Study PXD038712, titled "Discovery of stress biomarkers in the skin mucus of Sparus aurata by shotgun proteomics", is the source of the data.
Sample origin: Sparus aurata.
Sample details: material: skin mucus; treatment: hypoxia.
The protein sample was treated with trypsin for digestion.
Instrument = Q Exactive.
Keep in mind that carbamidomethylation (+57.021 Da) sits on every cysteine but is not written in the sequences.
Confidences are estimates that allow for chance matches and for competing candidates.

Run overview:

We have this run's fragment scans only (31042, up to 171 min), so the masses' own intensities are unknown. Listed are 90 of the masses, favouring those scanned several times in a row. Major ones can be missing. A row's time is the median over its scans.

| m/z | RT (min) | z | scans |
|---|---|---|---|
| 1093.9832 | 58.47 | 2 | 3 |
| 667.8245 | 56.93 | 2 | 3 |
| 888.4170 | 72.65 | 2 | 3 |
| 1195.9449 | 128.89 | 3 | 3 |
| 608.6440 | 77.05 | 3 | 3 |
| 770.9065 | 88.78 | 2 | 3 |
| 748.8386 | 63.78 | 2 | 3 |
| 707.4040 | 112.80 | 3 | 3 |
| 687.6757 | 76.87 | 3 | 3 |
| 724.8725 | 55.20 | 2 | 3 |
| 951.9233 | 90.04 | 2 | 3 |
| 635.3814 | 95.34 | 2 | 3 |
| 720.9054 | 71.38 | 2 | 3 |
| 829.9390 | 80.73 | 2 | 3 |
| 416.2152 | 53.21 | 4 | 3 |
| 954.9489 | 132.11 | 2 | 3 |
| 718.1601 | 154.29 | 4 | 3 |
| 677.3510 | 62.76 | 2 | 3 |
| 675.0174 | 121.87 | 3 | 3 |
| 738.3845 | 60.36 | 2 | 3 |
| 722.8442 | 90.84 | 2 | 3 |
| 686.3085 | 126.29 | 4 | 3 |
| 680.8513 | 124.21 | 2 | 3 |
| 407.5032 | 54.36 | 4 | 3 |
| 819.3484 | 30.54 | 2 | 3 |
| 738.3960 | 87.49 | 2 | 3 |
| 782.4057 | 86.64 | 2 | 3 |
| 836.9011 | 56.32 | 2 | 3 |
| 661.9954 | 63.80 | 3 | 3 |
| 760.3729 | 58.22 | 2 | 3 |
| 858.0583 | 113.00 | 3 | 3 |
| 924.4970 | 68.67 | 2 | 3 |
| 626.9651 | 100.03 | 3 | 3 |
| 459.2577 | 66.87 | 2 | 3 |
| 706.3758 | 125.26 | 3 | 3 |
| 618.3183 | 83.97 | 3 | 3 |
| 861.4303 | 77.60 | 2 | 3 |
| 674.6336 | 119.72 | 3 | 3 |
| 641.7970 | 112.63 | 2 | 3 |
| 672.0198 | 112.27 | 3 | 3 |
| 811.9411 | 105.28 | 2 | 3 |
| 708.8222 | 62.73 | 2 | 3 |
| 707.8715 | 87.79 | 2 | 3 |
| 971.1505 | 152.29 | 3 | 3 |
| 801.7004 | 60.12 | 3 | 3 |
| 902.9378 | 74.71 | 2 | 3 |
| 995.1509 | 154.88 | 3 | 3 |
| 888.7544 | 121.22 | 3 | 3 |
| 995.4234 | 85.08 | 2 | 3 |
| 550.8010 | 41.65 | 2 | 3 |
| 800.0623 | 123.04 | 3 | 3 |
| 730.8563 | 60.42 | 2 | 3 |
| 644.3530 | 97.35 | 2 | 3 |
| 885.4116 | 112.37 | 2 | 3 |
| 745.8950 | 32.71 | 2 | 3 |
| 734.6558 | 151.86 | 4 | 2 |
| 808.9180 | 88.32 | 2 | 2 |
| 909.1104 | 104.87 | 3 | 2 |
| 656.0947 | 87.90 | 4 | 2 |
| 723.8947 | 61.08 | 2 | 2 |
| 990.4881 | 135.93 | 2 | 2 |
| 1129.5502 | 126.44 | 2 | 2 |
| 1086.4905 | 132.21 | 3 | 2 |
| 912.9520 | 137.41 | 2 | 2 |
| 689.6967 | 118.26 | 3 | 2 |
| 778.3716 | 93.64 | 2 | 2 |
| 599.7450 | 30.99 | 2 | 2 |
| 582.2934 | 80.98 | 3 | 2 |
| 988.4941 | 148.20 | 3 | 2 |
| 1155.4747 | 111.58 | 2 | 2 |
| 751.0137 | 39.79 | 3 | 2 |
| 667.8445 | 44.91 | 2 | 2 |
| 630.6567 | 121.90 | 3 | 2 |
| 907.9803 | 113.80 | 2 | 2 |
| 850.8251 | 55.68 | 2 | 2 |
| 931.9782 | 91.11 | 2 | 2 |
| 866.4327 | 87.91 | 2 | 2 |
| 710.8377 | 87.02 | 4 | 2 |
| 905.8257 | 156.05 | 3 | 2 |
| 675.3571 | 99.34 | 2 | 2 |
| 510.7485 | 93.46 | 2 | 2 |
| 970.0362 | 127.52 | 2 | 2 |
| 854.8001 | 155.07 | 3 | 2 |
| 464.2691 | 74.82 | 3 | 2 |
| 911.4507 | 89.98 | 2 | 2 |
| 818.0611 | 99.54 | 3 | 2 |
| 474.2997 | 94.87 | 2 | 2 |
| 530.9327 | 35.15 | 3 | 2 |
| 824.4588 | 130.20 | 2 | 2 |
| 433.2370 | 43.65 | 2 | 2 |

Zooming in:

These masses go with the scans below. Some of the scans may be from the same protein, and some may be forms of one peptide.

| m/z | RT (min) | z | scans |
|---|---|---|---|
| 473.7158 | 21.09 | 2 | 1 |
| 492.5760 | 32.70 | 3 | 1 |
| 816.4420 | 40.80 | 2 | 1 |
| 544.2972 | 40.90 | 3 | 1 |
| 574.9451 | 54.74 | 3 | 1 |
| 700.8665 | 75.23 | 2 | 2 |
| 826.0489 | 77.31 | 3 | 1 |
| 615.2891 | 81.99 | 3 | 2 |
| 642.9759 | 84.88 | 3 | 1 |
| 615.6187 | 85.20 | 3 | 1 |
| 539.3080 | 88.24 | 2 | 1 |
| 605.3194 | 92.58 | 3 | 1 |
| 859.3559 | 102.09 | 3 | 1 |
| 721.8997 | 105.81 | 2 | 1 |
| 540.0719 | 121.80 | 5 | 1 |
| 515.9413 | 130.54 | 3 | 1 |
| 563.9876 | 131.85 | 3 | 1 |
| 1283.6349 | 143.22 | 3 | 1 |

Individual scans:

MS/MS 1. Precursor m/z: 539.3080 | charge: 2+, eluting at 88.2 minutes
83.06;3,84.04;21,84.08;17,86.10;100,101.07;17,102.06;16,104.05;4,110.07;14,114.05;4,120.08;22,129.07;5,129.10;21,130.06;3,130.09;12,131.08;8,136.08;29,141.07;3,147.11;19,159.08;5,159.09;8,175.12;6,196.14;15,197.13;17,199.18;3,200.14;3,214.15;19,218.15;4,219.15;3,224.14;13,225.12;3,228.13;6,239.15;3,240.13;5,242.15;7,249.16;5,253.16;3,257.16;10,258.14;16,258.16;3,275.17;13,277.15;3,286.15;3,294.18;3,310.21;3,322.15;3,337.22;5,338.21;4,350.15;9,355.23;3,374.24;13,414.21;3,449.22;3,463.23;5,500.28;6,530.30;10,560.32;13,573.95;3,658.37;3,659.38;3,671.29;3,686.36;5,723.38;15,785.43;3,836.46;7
What each peak is:
| m/z | ion |
|---|---|
| 84.04 | immonium Q-NH3 |
| 84.08 | immonium K-NH3 |
| 86.10 | immonium L/I |
| 101.07 | a1 |
| 129.10 | y1-H2O |
| 130.09 | y1-NH3 |
| 136.08 | immonium Y |
| 147.11 | y1 |
| 159.09 | immonium W |
| 200.14 | VQ-CO internal |
| 214.15 | a2 |
| 224.14 | b2-H2O |
| 225.12 | b2-NH3 |
| 228.13 | VQ internal |
| 242.15 | b2 |
| 249.16 | IY-CO internal |
| 257.16 | y2-H2O |
| 258.14 | y2-NH3 |
| 258.16 | WV-CO internal |
| 275.17 | y2 |
| 277.15 | IY internal |
| 286.15 | WV internal |
| 322.15 | YW-CO internal |
| 337.22 | b3-H2O |
| 338.21 | b3-NH3 |
| 350.15 | YW internal |
| 355.23 | b3 |
| 374.24 | y3 |
| 414.21 | WVQ internal |
| 449.22 | YWV internal |
| 463.23 | IYW internal |
| 500.28 | b4-H2O |
| 530.30 | precursor-H2O(2+) |
| 560.32 | y4 |
| 686.36 | b5-H2O |
| 723.38 | y5 |
| 785.43 | b6-H2O |
| 836.46 | y6 |
Best candidate: QLIYWVQK
Certainty: confident, 99%

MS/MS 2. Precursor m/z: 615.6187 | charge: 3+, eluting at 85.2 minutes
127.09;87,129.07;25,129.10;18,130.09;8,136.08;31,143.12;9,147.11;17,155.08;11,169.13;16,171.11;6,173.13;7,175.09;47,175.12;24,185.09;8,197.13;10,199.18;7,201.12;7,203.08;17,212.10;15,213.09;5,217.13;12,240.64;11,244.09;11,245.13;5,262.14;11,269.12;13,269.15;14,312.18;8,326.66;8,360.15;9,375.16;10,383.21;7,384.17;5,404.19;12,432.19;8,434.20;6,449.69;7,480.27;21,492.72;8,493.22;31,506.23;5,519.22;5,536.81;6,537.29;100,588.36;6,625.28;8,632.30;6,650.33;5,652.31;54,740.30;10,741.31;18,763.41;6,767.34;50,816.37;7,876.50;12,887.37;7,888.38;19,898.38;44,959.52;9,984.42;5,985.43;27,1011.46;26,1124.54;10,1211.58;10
What each peak is:
| m/z | ion |
|---|---|
| 127.09 | GP-CO internal |
| 136.08 | immonium Y |
| 155.08 | GP internal |
| 173.13 | SI-CO internal |
| 175.09 | a2 |
| 175.12 | y1 |
| 201.12 | SI internal |
| 203.08 | b2 |
| 212.10 | PN internal |
| 240.64 | y4(2+) |
| 269.12 | GPN internal |
| 269.15 | y5(2+) |
| 312.18 | y2 |
| 326.66 | y6(2+) |
| 360.15 | IMD internal |
| 375.16 | y7-H2O(2+) |
| 383.21 | y3 |
| 384.17 | y7(2+) |
| 432.19 | GPNY internal |
| 449.69 | y8(2+) |
| 480.27 | y4 |
| 506.23 | y9(2+) |
| 537.29 | y5 |
| 652.31 | y6 |
| 767.34 | y7 |
| 816.37 | b8-H2O |
| 898.38 | y8 |
| 1011.46 | y9 |
| 1124.54 | y10 |
| 1211.58 | y11 |
Best candidate: AMGPNYSIIMDN(deam)GPAHR
Certainty: confident, 99%

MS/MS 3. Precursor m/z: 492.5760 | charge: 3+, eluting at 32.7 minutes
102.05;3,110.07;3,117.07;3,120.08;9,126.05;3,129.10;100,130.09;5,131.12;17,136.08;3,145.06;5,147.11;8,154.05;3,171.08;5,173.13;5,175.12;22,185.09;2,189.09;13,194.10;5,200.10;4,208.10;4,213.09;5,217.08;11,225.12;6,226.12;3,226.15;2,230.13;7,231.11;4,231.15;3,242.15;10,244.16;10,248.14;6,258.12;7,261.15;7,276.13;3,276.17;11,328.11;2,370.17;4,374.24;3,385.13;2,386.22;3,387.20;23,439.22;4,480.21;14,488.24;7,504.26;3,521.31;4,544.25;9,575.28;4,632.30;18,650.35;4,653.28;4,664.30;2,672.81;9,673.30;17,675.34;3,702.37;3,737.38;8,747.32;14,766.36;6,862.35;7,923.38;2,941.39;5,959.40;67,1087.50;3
What each peak is:
| m/z | ion |
|---|---|
| 120.08 | immonium F |
| 171.08 | ST-H2O internal |
| 175.12 | y1 |
| 185.09 | PD-CO internal |
| 189.09 | ST internal |
| 194.10 | y3(2+) |
| 213.09 | PD internal |
| 225.12 | b2-NH3 |
| 226.15 | KP internal |
| 242.15 | b2 |
| 248.14 | QF-CO internal |
| 276.13 | QF internal |
| 276.17 | FK internal |
| 328.11 | PDD internal |
| 370.17 | y3-NH3 |
| 385.13 | PDDG internal |
| 387.20 | y3 |
| 480.21 | y9(2+) |
| 488.24 | y4 |
| 544.25 | y10(2+) |
| 575.28 | y5 |
| 632.30 | y6 |
| 672.81 | y12-H2O(2+) |
| 673.30 | y12-NH3(2+) |
| 747.32 | y7 |
| 862.35 | y8 |
| 941.39 | y9-H2O |
| 959.40 | y9 |
| 1087.50 | y10 |
Best candidate: IQFKPDDGSTPDR
Certainty: confident, 99%
Probably co-isolated: SGTSEFLNK/2 at m/z 491.75, with b2 145.06, y1 147.11, y2 261.15, y3 374.24, y4 521.31, y5 650.35, y6 737.38

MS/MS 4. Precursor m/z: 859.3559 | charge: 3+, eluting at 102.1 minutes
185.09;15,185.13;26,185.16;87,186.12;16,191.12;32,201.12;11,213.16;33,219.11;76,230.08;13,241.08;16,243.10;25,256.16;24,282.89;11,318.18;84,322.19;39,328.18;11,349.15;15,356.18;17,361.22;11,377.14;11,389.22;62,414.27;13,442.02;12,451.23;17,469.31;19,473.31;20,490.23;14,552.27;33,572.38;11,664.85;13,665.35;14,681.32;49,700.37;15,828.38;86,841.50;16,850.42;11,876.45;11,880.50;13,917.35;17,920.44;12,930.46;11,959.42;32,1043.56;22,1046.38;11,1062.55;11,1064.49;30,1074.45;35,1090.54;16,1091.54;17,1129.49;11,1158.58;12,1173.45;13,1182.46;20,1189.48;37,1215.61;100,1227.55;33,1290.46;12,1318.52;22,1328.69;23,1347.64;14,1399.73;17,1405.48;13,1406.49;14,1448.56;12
What each peak is:
| m/z | ion |
|---|---|
| 185.16 | a2 |
| 213.16 | b2 |
| 322.19 | y2 |
| 451.23 | y3 |
| 552.27 | y4 |
| 681.32 | y5 |
| 828.38 | y6 |
| 959.42 | y7 |
| 1074.45 | y8 |
| 1129.49 | b11 |
| 1173.45 | y20-H2O(2+) |
| 1182.46 | y20(2+) |
| 1189.48 | y9 |
| 1318.52 | y10 |
Best candidate: VIGEGKGDDEEEEDDMFETEFR
Certainty: confident, 99%

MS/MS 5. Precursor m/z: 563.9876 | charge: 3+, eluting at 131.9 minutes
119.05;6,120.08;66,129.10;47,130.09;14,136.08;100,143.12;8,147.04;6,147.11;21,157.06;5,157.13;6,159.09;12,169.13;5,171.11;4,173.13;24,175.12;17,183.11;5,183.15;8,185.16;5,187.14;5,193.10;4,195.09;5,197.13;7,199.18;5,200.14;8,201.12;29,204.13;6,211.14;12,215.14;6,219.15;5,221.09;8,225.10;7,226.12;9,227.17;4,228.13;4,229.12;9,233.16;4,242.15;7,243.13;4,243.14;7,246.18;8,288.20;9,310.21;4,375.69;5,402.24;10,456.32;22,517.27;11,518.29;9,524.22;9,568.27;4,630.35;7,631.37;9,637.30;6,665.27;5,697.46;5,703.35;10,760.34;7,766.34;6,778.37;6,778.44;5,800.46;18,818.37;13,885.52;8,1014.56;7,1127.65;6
What each peak is:
| m/z | ion |
|---|---|
| 129.10 | y1-H2O |
| 130.09 | y1-NH3 |
| 136.08 | immonium Y |
| 147.11 | y1 |
| 193.10 | a2 |
| 221.09 | b2 |
| 246.18 | y2 |
| 310.21 | PLV internal |
| 456.32 | y4 |
| 697.46 | y6 |
| 885.52 | y8 |
| 1014.56 | y9 |
| 1127.65 | y10 |
Best candidate: YGVNKLEGMLQPLVK as its M+1 isotope
Certainty: confident, 98%

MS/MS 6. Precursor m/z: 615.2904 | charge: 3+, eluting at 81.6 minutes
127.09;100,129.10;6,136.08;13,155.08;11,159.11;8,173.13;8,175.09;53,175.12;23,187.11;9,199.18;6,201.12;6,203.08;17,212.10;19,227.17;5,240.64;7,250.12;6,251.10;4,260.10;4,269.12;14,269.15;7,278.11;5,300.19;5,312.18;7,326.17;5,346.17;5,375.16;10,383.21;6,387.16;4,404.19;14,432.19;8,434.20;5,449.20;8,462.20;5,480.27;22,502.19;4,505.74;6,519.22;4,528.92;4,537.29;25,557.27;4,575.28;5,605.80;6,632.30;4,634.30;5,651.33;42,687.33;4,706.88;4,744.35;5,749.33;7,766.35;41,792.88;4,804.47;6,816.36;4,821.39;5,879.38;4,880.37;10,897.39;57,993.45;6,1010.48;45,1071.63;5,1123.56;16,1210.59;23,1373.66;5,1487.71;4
Against scan 2, the neutral mass is about 0.98 Da lighter. Recurring here: scan 2's b2, y1, y2, y3, y4, y4(2+), y5 and y5(2+). Moved by the same mass, divided by the ion's charge: scan 2's y6 to 651.33, y6(2+) to 326.17, y7 to 766.35, y8 to 897.39, y8(2+) to 449.20.
What each peak is:
| m/z | ion |
|---|---|
| 127.09 | GP-CO internal |
| 136.08 | immonium Y |
| 155.08 | GP internal |
| 173.13 | SI-CO internal |
| 175.09 | a2 |
| 175.12 | y1 |
| 199.18 | II-CO internal |
| 201.12 | SI internal |
| 203.08 | b2 |
| 212.10 | PN internal |
| 227.17 | II internal |
| 240.64 | y4(2+) |
| 250.12 | NY-CO internal |
| 251.10 | YS internal |
| 260.10 | b3 |
| 269.12 | GPN internal |
| 269.15 | y5(2+) |
| 278.11 | NY internal |
| 312.18 | y2 |
| 326.17 | y6(2+) |
| 375.16 | y7-NH3(2+) |
| 383.21 | y3 |
| 432.19 | GPNY internal |
| 449.20 | y8(2+) |
| 462.20 | PNYS internal |
| 480.27 | y4 |
| 505.74 | y9(2+) |
| 528.92 | y14(3+) |
| 537.29 | y5 |
| 575.28 | PNYSI internal |
| 605.80 | y11(2+) |
| 634.30 | y6-NH3 |
| 651.33 | y6 |
| 687.33 | y12(2+) |
| 744.35 | y13(2+) |
| 749.33 | y7-NH3 |
| 766.35 | y7 |
| 792.88 | y14(2+) |
| 816.36 | b8-H2O |
| 821.39 | y15(2+) |
| 879.38 | y8-H2O |
| 880.37 | y8-NH3 |
| 897.39 | y8 |
| 993.45 | y9-NH3 |
| 1010.48 | y9 |
| 1123.56 | y10 |
| 1210.59 | y11 |
| 1373.66 | y12 |
| 1487.71 | y13 |
Best candidate: AMGPNYSIIMDNGPAHR
Certainty: confident, 99%

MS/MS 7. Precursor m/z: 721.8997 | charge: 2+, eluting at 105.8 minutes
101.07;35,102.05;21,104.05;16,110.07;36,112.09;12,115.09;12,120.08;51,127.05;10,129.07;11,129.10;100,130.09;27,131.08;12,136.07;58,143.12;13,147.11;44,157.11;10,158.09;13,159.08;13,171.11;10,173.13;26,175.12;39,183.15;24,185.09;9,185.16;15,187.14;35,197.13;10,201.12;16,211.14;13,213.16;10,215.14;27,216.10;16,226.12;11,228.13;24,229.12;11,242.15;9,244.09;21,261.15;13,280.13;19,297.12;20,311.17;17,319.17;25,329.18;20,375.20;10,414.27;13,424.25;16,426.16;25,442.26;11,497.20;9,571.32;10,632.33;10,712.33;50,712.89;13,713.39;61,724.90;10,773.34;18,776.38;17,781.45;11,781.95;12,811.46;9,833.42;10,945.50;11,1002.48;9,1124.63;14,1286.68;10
What each peak is:
| m/z | ion |
|---|---|
| 102.05 | immonium E |
| 112.09 | immonium R-NH3 |
| 157.11 | y1-H2O |
| 158.09 | y1-NH3 |
| 175.12 | y1 |
| 319.17 | y3 |
| 632.33 | y6 |
| 712.89 | precursor-H2O(2+) |
| 713.39 | precursor-NH3(2+) |
| 811.46 | b7 |
| 945.50 | y9 |
| 1124.63 | b10 |
| 1286.68 | y12 |
Best candidate: RLVELAEALESGR
Certainty: probable, 90%

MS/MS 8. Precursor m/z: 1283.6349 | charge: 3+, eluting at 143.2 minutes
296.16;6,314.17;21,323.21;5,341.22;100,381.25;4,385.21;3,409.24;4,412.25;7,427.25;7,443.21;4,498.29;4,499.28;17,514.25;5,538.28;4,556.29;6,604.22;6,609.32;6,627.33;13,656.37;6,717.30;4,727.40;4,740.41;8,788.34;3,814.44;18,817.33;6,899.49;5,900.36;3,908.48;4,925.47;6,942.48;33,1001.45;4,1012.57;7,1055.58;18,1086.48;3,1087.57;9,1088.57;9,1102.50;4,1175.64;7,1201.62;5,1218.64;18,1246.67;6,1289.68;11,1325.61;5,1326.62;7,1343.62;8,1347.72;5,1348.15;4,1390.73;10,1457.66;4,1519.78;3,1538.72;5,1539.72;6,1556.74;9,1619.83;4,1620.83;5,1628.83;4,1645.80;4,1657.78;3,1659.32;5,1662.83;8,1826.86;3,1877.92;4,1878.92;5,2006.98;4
What each peak is: none made
Best candidate: none found

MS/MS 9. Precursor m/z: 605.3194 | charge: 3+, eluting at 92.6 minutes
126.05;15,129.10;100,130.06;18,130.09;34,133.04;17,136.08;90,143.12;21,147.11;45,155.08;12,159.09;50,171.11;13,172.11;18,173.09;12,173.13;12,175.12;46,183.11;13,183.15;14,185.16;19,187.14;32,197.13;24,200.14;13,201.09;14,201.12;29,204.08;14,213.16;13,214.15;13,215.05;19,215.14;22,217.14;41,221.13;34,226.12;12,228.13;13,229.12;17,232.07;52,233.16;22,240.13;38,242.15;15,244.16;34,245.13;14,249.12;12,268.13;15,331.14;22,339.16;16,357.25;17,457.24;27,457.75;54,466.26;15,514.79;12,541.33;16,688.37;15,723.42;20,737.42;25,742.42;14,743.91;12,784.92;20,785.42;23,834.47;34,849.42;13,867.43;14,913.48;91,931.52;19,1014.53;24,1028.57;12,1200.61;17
What each peak is:
| m/z | ion |
|---|---|
| 133.04 | immonium C(cam) |
| 159.09 | immonium W |
| 175.12 | y1 |
| 204.08 | a2 |
| 232.07 | b2 |
| 331.14 | b3 |
| 457.24 | y8(2+) |
| 688.37 | y6 |
| 913.48 | y8 |
| 1014.53 | y9 |
| 1200.61 | y10 |
Best candidate: ACVLGLWTPQQAEGKR
Certainty: probable, 90%

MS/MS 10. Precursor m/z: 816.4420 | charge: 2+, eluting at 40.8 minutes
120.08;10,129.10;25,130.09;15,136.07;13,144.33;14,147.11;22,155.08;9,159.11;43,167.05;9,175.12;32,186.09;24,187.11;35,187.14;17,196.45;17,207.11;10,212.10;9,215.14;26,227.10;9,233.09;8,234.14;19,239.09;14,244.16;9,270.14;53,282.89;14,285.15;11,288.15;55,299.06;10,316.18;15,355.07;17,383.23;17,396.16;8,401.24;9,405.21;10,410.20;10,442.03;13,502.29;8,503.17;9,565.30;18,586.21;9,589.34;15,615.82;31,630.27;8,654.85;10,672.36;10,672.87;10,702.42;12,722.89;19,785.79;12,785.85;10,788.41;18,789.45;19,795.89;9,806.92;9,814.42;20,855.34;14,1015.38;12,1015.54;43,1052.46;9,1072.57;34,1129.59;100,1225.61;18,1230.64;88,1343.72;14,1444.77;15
What each peak is:
| m/z | ion |
|---|---|
| 155.08 | GP internal |
| 159.11 | a2 |
| 175.12 | y1 |
| 187.11 | b2 |
| 187.14 | TL-CO internal |
| 212.10 | GGP internal |
| 215.14 | TL internal |
| 227.10 | PE internal |
| 270.14 | b3-H2O |
| 288.15 | b3 |
| 316.18 | TLT internal |
| 383.23 | b4-H2O |
| 401.24 | b4 |
| 502.29 | b5 |
| 565.30 | y11(2+) |
| 589.34 | y5 |
| 615.82 | y12(2+) |
| 672.36 | y13(2+) |
| 672.87 | y13(2+) M+1 |
| 702.42 | y6 |
| 722.89 | y14(2+) |
| 789.45 | y7 |
| 806.92 | precursor-H2O(2+) |
| 1015.54 | y9 |
| 1072.57 | y10 |
| 1129.59 | y11 |
| 1230.64 | y12 |
| 1343.72 | y13 |
| 1444.77 | y14 |
Best candidate: SVTLTGGPESIQSAKR as its M+1 isotope
Certainty: confident, 99%

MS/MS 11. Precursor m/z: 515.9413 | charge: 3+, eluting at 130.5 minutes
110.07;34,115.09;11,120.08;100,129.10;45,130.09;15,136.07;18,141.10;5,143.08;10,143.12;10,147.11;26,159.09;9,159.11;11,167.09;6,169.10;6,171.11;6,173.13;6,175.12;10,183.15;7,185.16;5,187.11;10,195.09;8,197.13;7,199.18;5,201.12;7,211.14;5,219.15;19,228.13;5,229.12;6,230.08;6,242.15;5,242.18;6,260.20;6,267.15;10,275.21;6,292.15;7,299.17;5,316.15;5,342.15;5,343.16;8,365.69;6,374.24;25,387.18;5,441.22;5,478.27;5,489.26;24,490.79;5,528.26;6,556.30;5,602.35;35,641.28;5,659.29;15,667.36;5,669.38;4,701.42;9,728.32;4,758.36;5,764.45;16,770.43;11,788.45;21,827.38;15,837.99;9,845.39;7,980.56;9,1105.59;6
What each peak is:
| m/z | ion |
|---|---|
| 110.07 | immonium H |
| 120.08 | immonium F |
| 129.10 | y1-H2O |
| 130.09 | y1-NH3 |
| 143.12 | GL-CO internal |
| 147.11 | y1 |
| 159.11 | y3(2+) |
| 167.09 | GH-CO internal |
| 169.10 | VS-H2O internal |
| 171.11 | GL internal |
| 187.11 | VS internal |
| 195.09 | GH internal |
| 201.12 | LD-CO internal |
| 219.15 | a2 |
| 228.13 | GGL internal |
| 229.12 | LD internal |
| 230.08 | DGG internal |
| 242.18 | y2-H2O |
| 260.20 | y2 |
| 342.15 | FGH internal |
| 343.16 | LDGG internal |
| 374.24 | y4 |
| 441.22 | b4 |
| 489.26 | y5 |
| 528.26 | b5 |
| 602.35 | y6 |
| 641.28 | b6-H2O |
| 659.29 | b6 |
| 701.42 | y7 |
| 758.36 | b7 |
| 770.43 | y8-H2O |
| 788.45 | y8 |
| 827.38 | b8-H2O |
| 845.39 | b8 |
| 1105.59 | y11 |
Best candidate: VFGHSMVSVLDGGLK
Certainty: confident, 99%

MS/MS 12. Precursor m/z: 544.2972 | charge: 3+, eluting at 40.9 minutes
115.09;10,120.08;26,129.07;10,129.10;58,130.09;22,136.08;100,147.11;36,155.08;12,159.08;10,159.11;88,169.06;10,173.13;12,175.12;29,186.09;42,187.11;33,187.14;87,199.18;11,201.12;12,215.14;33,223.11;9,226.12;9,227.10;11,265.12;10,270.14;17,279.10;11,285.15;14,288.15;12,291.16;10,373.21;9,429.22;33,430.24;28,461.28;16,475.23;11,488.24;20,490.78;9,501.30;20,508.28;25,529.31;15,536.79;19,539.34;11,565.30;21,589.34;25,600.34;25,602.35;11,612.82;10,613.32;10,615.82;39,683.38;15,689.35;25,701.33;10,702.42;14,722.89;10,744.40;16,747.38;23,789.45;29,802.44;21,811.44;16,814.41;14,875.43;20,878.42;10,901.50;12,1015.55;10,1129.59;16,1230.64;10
What each peak is:
| m/z | ion |
|---|---|
| 159.11 | a2 |
| 175.12 | y1 |
| 187.11 | b2 |
| 270.14 | b3-H2O |
| 288.15 | b3 |
| 373.21 | TLTG internal |
| 461.28 | y4 |
| 508.28 | y9(2+) |
| 536.79 | y10(2+) |
| 565.30 | y11(2+) |
| 589.34 | y5 |
| 615.82 | y12(2+) |
| 702.42 | y6 |
| 722.89 | y14(2+) |
| 789.45 | y7 |
| 1015.55 | y9 |
| 1129.59 | y11 |
| 1230.64 | y12 |
Best candidate: SVTLTGGPESIQSAKR
Certainty: confident, 99%

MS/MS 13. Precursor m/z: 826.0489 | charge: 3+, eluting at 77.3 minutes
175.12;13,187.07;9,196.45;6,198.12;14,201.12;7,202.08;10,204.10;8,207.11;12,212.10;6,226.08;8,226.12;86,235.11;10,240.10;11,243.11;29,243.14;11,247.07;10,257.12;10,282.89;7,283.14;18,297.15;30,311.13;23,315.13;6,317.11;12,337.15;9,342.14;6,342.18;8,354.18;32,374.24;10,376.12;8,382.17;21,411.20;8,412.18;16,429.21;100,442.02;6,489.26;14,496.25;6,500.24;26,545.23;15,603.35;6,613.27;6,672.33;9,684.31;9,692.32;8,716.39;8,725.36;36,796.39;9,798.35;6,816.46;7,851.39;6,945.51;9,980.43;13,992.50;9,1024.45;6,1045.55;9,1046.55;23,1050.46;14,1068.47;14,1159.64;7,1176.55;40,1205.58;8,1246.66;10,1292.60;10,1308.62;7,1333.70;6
What each peak is:
| m/z | ion |
|---|---|
| 187.07 | y2-NH3 |
| 204.10 | y2 |
| 240.10 | b2-NH3 |
| 257.12 | b2 |
| 283.14 | ANP internal |
| 297.15 | APQ internal |
| 311.13 | b3-NH3 |
| 315.13 | y3-NH3 |
| 354.18 | PQQ internal |
| 382.17 | b4-NH3 |
| 411.20 | y4-H2O |
| 412.18 | y4-NH3 |
| 429.21 | y4 |
| 500.24 | y5 |
| 545.23 | b5-NH3 |
| 613.27 | PQQMGA internal |
| 725.36 | y7 |
| 796.39 | y8 |
| 1050.46 | b10-H2O |
| 1068.47 | b10 |
Best candidate: QQAAYYGTANPQQMGAAPQAPQGQ
Certainty: probable, 90%

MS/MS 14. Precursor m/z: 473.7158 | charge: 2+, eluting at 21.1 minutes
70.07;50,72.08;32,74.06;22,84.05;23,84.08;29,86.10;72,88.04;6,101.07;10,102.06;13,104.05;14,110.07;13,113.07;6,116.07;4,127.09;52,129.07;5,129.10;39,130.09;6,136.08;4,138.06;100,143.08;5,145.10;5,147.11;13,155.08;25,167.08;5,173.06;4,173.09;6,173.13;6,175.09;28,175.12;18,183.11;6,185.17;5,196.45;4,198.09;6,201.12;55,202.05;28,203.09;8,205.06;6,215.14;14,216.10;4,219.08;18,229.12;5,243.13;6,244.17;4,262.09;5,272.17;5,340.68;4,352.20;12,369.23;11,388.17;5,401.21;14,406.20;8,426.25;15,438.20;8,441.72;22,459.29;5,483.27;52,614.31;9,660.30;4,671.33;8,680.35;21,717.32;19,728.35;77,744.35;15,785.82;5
What each peak is:
| m/z | ion |
|---|---|
| 70.07 | immonium P |
| 104.05 | immonium M |
| 155.08 | b2-CH4SO |
| 175.12 | y1 |
| 219.08 | b2 |
| 262.09 | M(ox)GG internal |
| 272.17 | y2 |
| 352.20 | y3-NH3 |
| 369.23 | y3 |
| 406.20 | y9-CH4SO(2+) |
| 426.25 | y4 |
| 438.20 | y9(2+) |
| 441.72 | precursor-CH4SO(2+) |
| 483.27 | y5 |
| 614.31 | y6 |
| 671.33 | y7 |
| 728.35 | y8 |
Best candidate: AM(ox)GGMGGPPR
Certainty: confident, 99%

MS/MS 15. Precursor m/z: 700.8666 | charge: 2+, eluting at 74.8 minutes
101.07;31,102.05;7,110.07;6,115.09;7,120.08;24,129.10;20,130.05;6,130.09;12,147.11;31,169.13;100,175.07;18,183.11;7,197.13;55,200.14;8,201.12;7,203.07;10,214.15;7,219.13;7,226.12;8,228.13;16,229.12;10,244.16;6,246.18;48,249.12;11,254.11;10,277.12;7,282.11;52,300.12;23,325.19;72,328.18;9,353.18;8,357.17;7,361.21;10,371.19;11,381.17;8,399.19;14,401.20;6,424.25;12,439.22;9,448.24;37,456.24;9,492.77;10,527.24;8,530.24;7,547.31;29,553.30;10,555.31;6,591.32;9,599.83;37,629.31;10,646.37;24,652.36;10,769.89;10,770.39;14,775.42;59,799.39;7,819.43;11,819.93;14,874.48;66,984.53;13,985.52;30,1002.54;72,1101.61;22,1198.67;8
What each peak is:
| m/z | ion |
|---|---|
| 101.07 | immonium Q |
| 102.05 | immonium E |
| 129.10 | y1-H2O |
| 130.09 | y1-NH3 |
| 147.11 | y1 |
| 169.13 | PV-CO internal |
| 175.07 | a2 |
| 197.13 | PV internal |
| 200.14 | VQ-CO internal |
| 201.12 | VE-CO internal |
| 203.07 | b2 |
| 228.13 | VQ internal |
| 229.12 | VE internal |
| 246.18 | y2 |
| 282.11 | b3-H2O |
| 300.12 | b3 |
| 325.19 | PVQ internal |
| 328.18 | VEV internal |
| 357.17 | QVE internal |
| 361.21 | y3 |
| 371.19 | a4 |
| 381.17 | b4-H2O |
| 399.19 | b4 |
| 401.20 | VVSD internal |
| 424.25 | PVQV internal |
| 448.24 | y4 |
| 456.24 | VQVE internal |
| 492.77 | y9-H2O(2+) |
| 527.24 | b5 |
| 547.31 | y5 |
| 553.30 | PVQVE internal |
| 591.32 | y11-NH3(2+) |
| 599.83 | y11(2+) |
| 646.37 | y6 |
| 652.36 | PVQVEV internal |
| 775.42 | y7 |
| 874.48 | y8 |
| 984.53 | y9-H2O |
| 985.52 | y9-NH3 |
| 1002.54 | y9 |
| 1101.61 | y10 |
| 1198.67 | y11 |
Best candidate: DSPVQVEVVSDVK
Certainty: confident, 99%

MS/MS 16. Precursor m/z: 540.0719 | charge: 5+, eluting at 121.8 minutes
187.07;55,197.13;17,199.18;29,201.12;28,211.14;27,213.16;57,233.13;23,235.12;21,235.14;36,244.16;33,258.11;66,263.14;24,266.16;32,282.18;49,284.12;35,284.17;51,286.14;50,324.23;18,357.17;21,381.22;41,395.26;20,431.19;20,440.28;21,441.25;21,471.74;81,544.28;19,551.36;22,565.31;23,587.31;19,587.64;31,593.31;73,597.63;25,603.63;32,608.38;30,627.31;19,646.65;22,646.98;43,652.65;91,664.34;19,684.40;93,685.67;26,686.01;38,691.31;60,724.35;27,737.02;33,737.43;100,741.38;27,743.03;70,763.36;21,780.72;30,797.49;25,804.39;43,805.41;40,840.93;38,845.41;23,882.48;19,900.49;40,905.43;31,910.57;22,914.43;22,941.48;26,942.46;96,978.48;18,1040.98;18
What each peak is:
| m/z | ion |
|---|---|
| 258.11 | b3 |
| 266.16 | y2-H2O |
| 284.17 | y2 |
| 357.17 | b4 |
| 603.63 | y14(3+) |
| 652.65 | y15(3+) |
| 685.67 | y16(3+) |
| 686.01 | y16(3+) M+1 |
| 743.03 | y18(3+) |
| 780.72 | y19(3+) |
| 978.48 | y15(2+) |
Best candidate: AGEVLGDVFEVSTIRREDYEFHK
Certainty: probable, 90%
Probably co-isolated: LRLPAGEYVIVPSTFEPHK/4 at m/z 539.05, with y3 381.22, b5 551.36, b6 608.38, b7 737.43, y7 845.41, b8 900.49, y8 942.46

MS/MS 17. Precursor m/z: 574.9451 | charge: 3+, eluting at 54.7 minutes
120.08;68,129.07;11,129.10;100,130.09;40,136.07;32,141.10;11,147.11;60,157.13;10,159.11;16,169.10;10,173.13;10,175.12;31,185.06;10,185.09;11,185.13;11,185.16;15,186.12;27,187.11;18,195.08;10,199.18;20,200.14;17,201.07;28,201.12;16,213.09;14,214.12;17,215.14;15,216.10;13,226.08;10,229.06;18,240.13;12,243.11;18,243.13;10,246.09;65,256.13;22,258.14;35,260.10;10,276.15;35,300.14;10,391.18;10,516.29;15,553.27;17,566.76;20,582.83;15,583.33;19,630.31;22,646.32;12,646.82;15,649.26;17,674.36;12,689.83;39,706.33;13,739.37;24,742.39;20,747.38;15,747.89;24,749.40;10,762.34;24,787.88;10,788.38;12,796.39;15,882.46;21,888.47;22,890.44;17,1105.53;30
What each peak is:
| m/z | ion |
|---|---|
| 129.10 | y1-H2O |
| 130.09 | y1-NH3 |
| 147.11 | y1 |
| 229.06 | b2-NH3 |
| 246.09 | b2 |
| 258.14 | y2-H2O |
| 276.15 | y2 |
| 391.18 | y3 |
| 553.27 | y9(2+) |
| 646.32 | y11(2+) |
| 646.82 | y11(2+) M+1 |
| 649.26 | y5 |
| 689.83 | y12(2+) |
| 739.37 | y13(2+) |
| 762.34 | y6 |
| 787.88 | y14-NH3(2+) |
| 788.38 | y14-NH3(2+) M+1 |
| 796.39 | y14(2+) |
| 890.44 | y7 |
| 1105.53 | y9 |
Best candidate: MNVSSVSQKIEEDEK
Certainty: confident, 99%

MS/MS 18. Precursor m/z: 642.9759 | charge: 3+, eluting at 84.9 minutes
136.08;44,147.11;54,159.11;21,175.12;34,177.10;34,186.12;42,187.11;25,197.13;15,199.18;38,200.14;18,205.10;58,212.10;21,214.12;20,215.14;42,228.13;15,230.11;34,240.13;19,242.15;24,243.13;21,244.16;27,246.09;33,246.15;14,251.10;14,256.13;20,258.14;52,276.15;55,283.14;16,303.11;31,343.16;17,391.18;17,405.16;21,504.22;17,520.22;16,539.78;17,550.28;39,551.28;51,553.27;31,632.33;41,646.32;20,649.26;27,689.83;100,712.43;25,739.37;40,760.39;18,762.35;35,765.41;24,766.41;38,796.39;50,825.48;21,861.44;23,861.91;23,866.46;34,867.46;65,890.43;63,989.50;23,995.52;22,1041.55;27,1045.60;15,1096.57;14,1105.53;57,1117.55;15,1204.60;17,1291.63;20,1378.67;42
Relative to scan 17, this peptide measures about 204.09 Da heavier. Recurring here: that scan's y5, y6, y9, y9(2+), y11(2+), y12(2+), y13(2+) and y14(2+).
What each peak is:
| m/z | ion |
|---|---|
| 147.11 | y1 |
| 159.11 | VS-CO internal |
| 177.10 | a2 |
| 186.12 | NV-CO internal |
| 187.11 | VS internal |
| 205.10 | b2 |
| 214.12 | NV internal |
| 215.14 | IE-CO internal |
| 243.13 | IE internal |
| 246.09 | MN internal |
| 258.14 | y2-H2O |
| 276.15 | y2 |
| 303.11 | GMN internal |
| 391.18 | y3 |
| 520.22 | y4 |
| 553.27 | y9(2+) |
| 646.32 | y11(2+) |
| 649.26 | y5 |
| 689.83 | y12(2+) |
| 739.37 | y13(2+) |
| 762.35 | y6 |
| 796.39 | y14(2+) |
| 861.91 | y15(2+) |
| 890.43 | y16(2+) |
| 1105.53 | y9 |
| 1204.60 | y10 |
| 1291.63 | y11 |
| 1378.67 | y12 |
Best candidate: FGMNVSSVSQKIEEDEK
Certainty: confident, 99%

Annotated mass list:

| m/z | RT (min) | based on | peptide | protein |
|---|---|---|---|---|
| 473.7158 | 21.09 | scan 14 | AM(ox)GGMGGPPR | FUBP1 |
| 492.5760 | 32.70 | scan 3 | IQFKPDDGSTPDR | FUBP1 |
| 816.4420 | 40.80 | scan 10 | SVTLTGGPESIQSAKR as its M+1 isotope | FUBP1 |
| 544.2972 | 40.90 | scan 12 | SVTLTGGPESIQSAKR | FUBP1 |
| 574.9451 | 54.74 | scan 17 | MNVSSVSQKIEEDEK | sarnp |
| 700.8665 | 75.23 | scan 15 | DSPVQVEVVSDVK | Zgc:152830 (A0A671U9K6) |
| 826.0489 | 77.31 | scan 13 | QQAAYYGTANPQQMGAAPQAPQGQ | FUBP1 |
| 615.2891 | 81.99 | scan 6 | AMGPNYSIIMDNGPAHR | Zgc:152830 (A0A671U9K6) |
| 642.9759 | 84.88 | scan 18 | FGMNVSSVSQKIEEDEK | sarnp |
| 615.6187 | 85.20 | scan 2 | AMGPNYSIIMDN(deam)GPAHR | Zgc:152830 (A0A671U9K6) |
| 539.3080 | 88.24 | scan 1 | QLIYWVQK | RENBP |
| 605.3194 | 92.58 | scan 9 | ACVLGLWTPQQAEGKR | Zgc:152830 (A0A671U9K6) |
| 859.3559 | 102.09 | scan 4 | VIGEGKGDDEEEEDDMFETEFR | XRN1 |
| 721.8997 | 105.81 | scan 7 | RLVELAEALESGR | Zgc:152830 (A0A671U9K6) |
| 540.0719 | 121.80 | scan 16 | AGEVLGDVFEVSTIRREDYEFHK | Zgc:152830 (A0A671U9K6) |
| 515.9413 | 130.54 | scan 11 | VFGHSMVSVLDGGLK | TST |
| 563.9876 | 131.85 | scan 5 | YGVNKLEGMLQPLVK as its M+1 isotope | ALAD |
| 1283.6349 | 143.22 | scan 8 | no label | - |

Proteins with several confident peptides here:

- Scans 2, 6, 7, 9, 15 and 16: 5 peptides of Zgc:152830 (zgc:152830, A0A671U9K6). These scans cover residues 150-177, 206-218, 386-402 and 412-434 of its 517 residues.
- Scans 3, 10, 12, 13 and 14: 4 peptides of Far upstream element (FUSE) binding protein 1 (FUBP1, A0A671VBD4). These scans cover residues 88-97, 145-160, 310-322 and 656-679 of its 679 residues.
- Scans 17 and 18: 2 peptides of SAP domain containing ribonucleoprotein (sarnp, A0A671UZD7). These scans cover residues 165-181 of its 220 residues.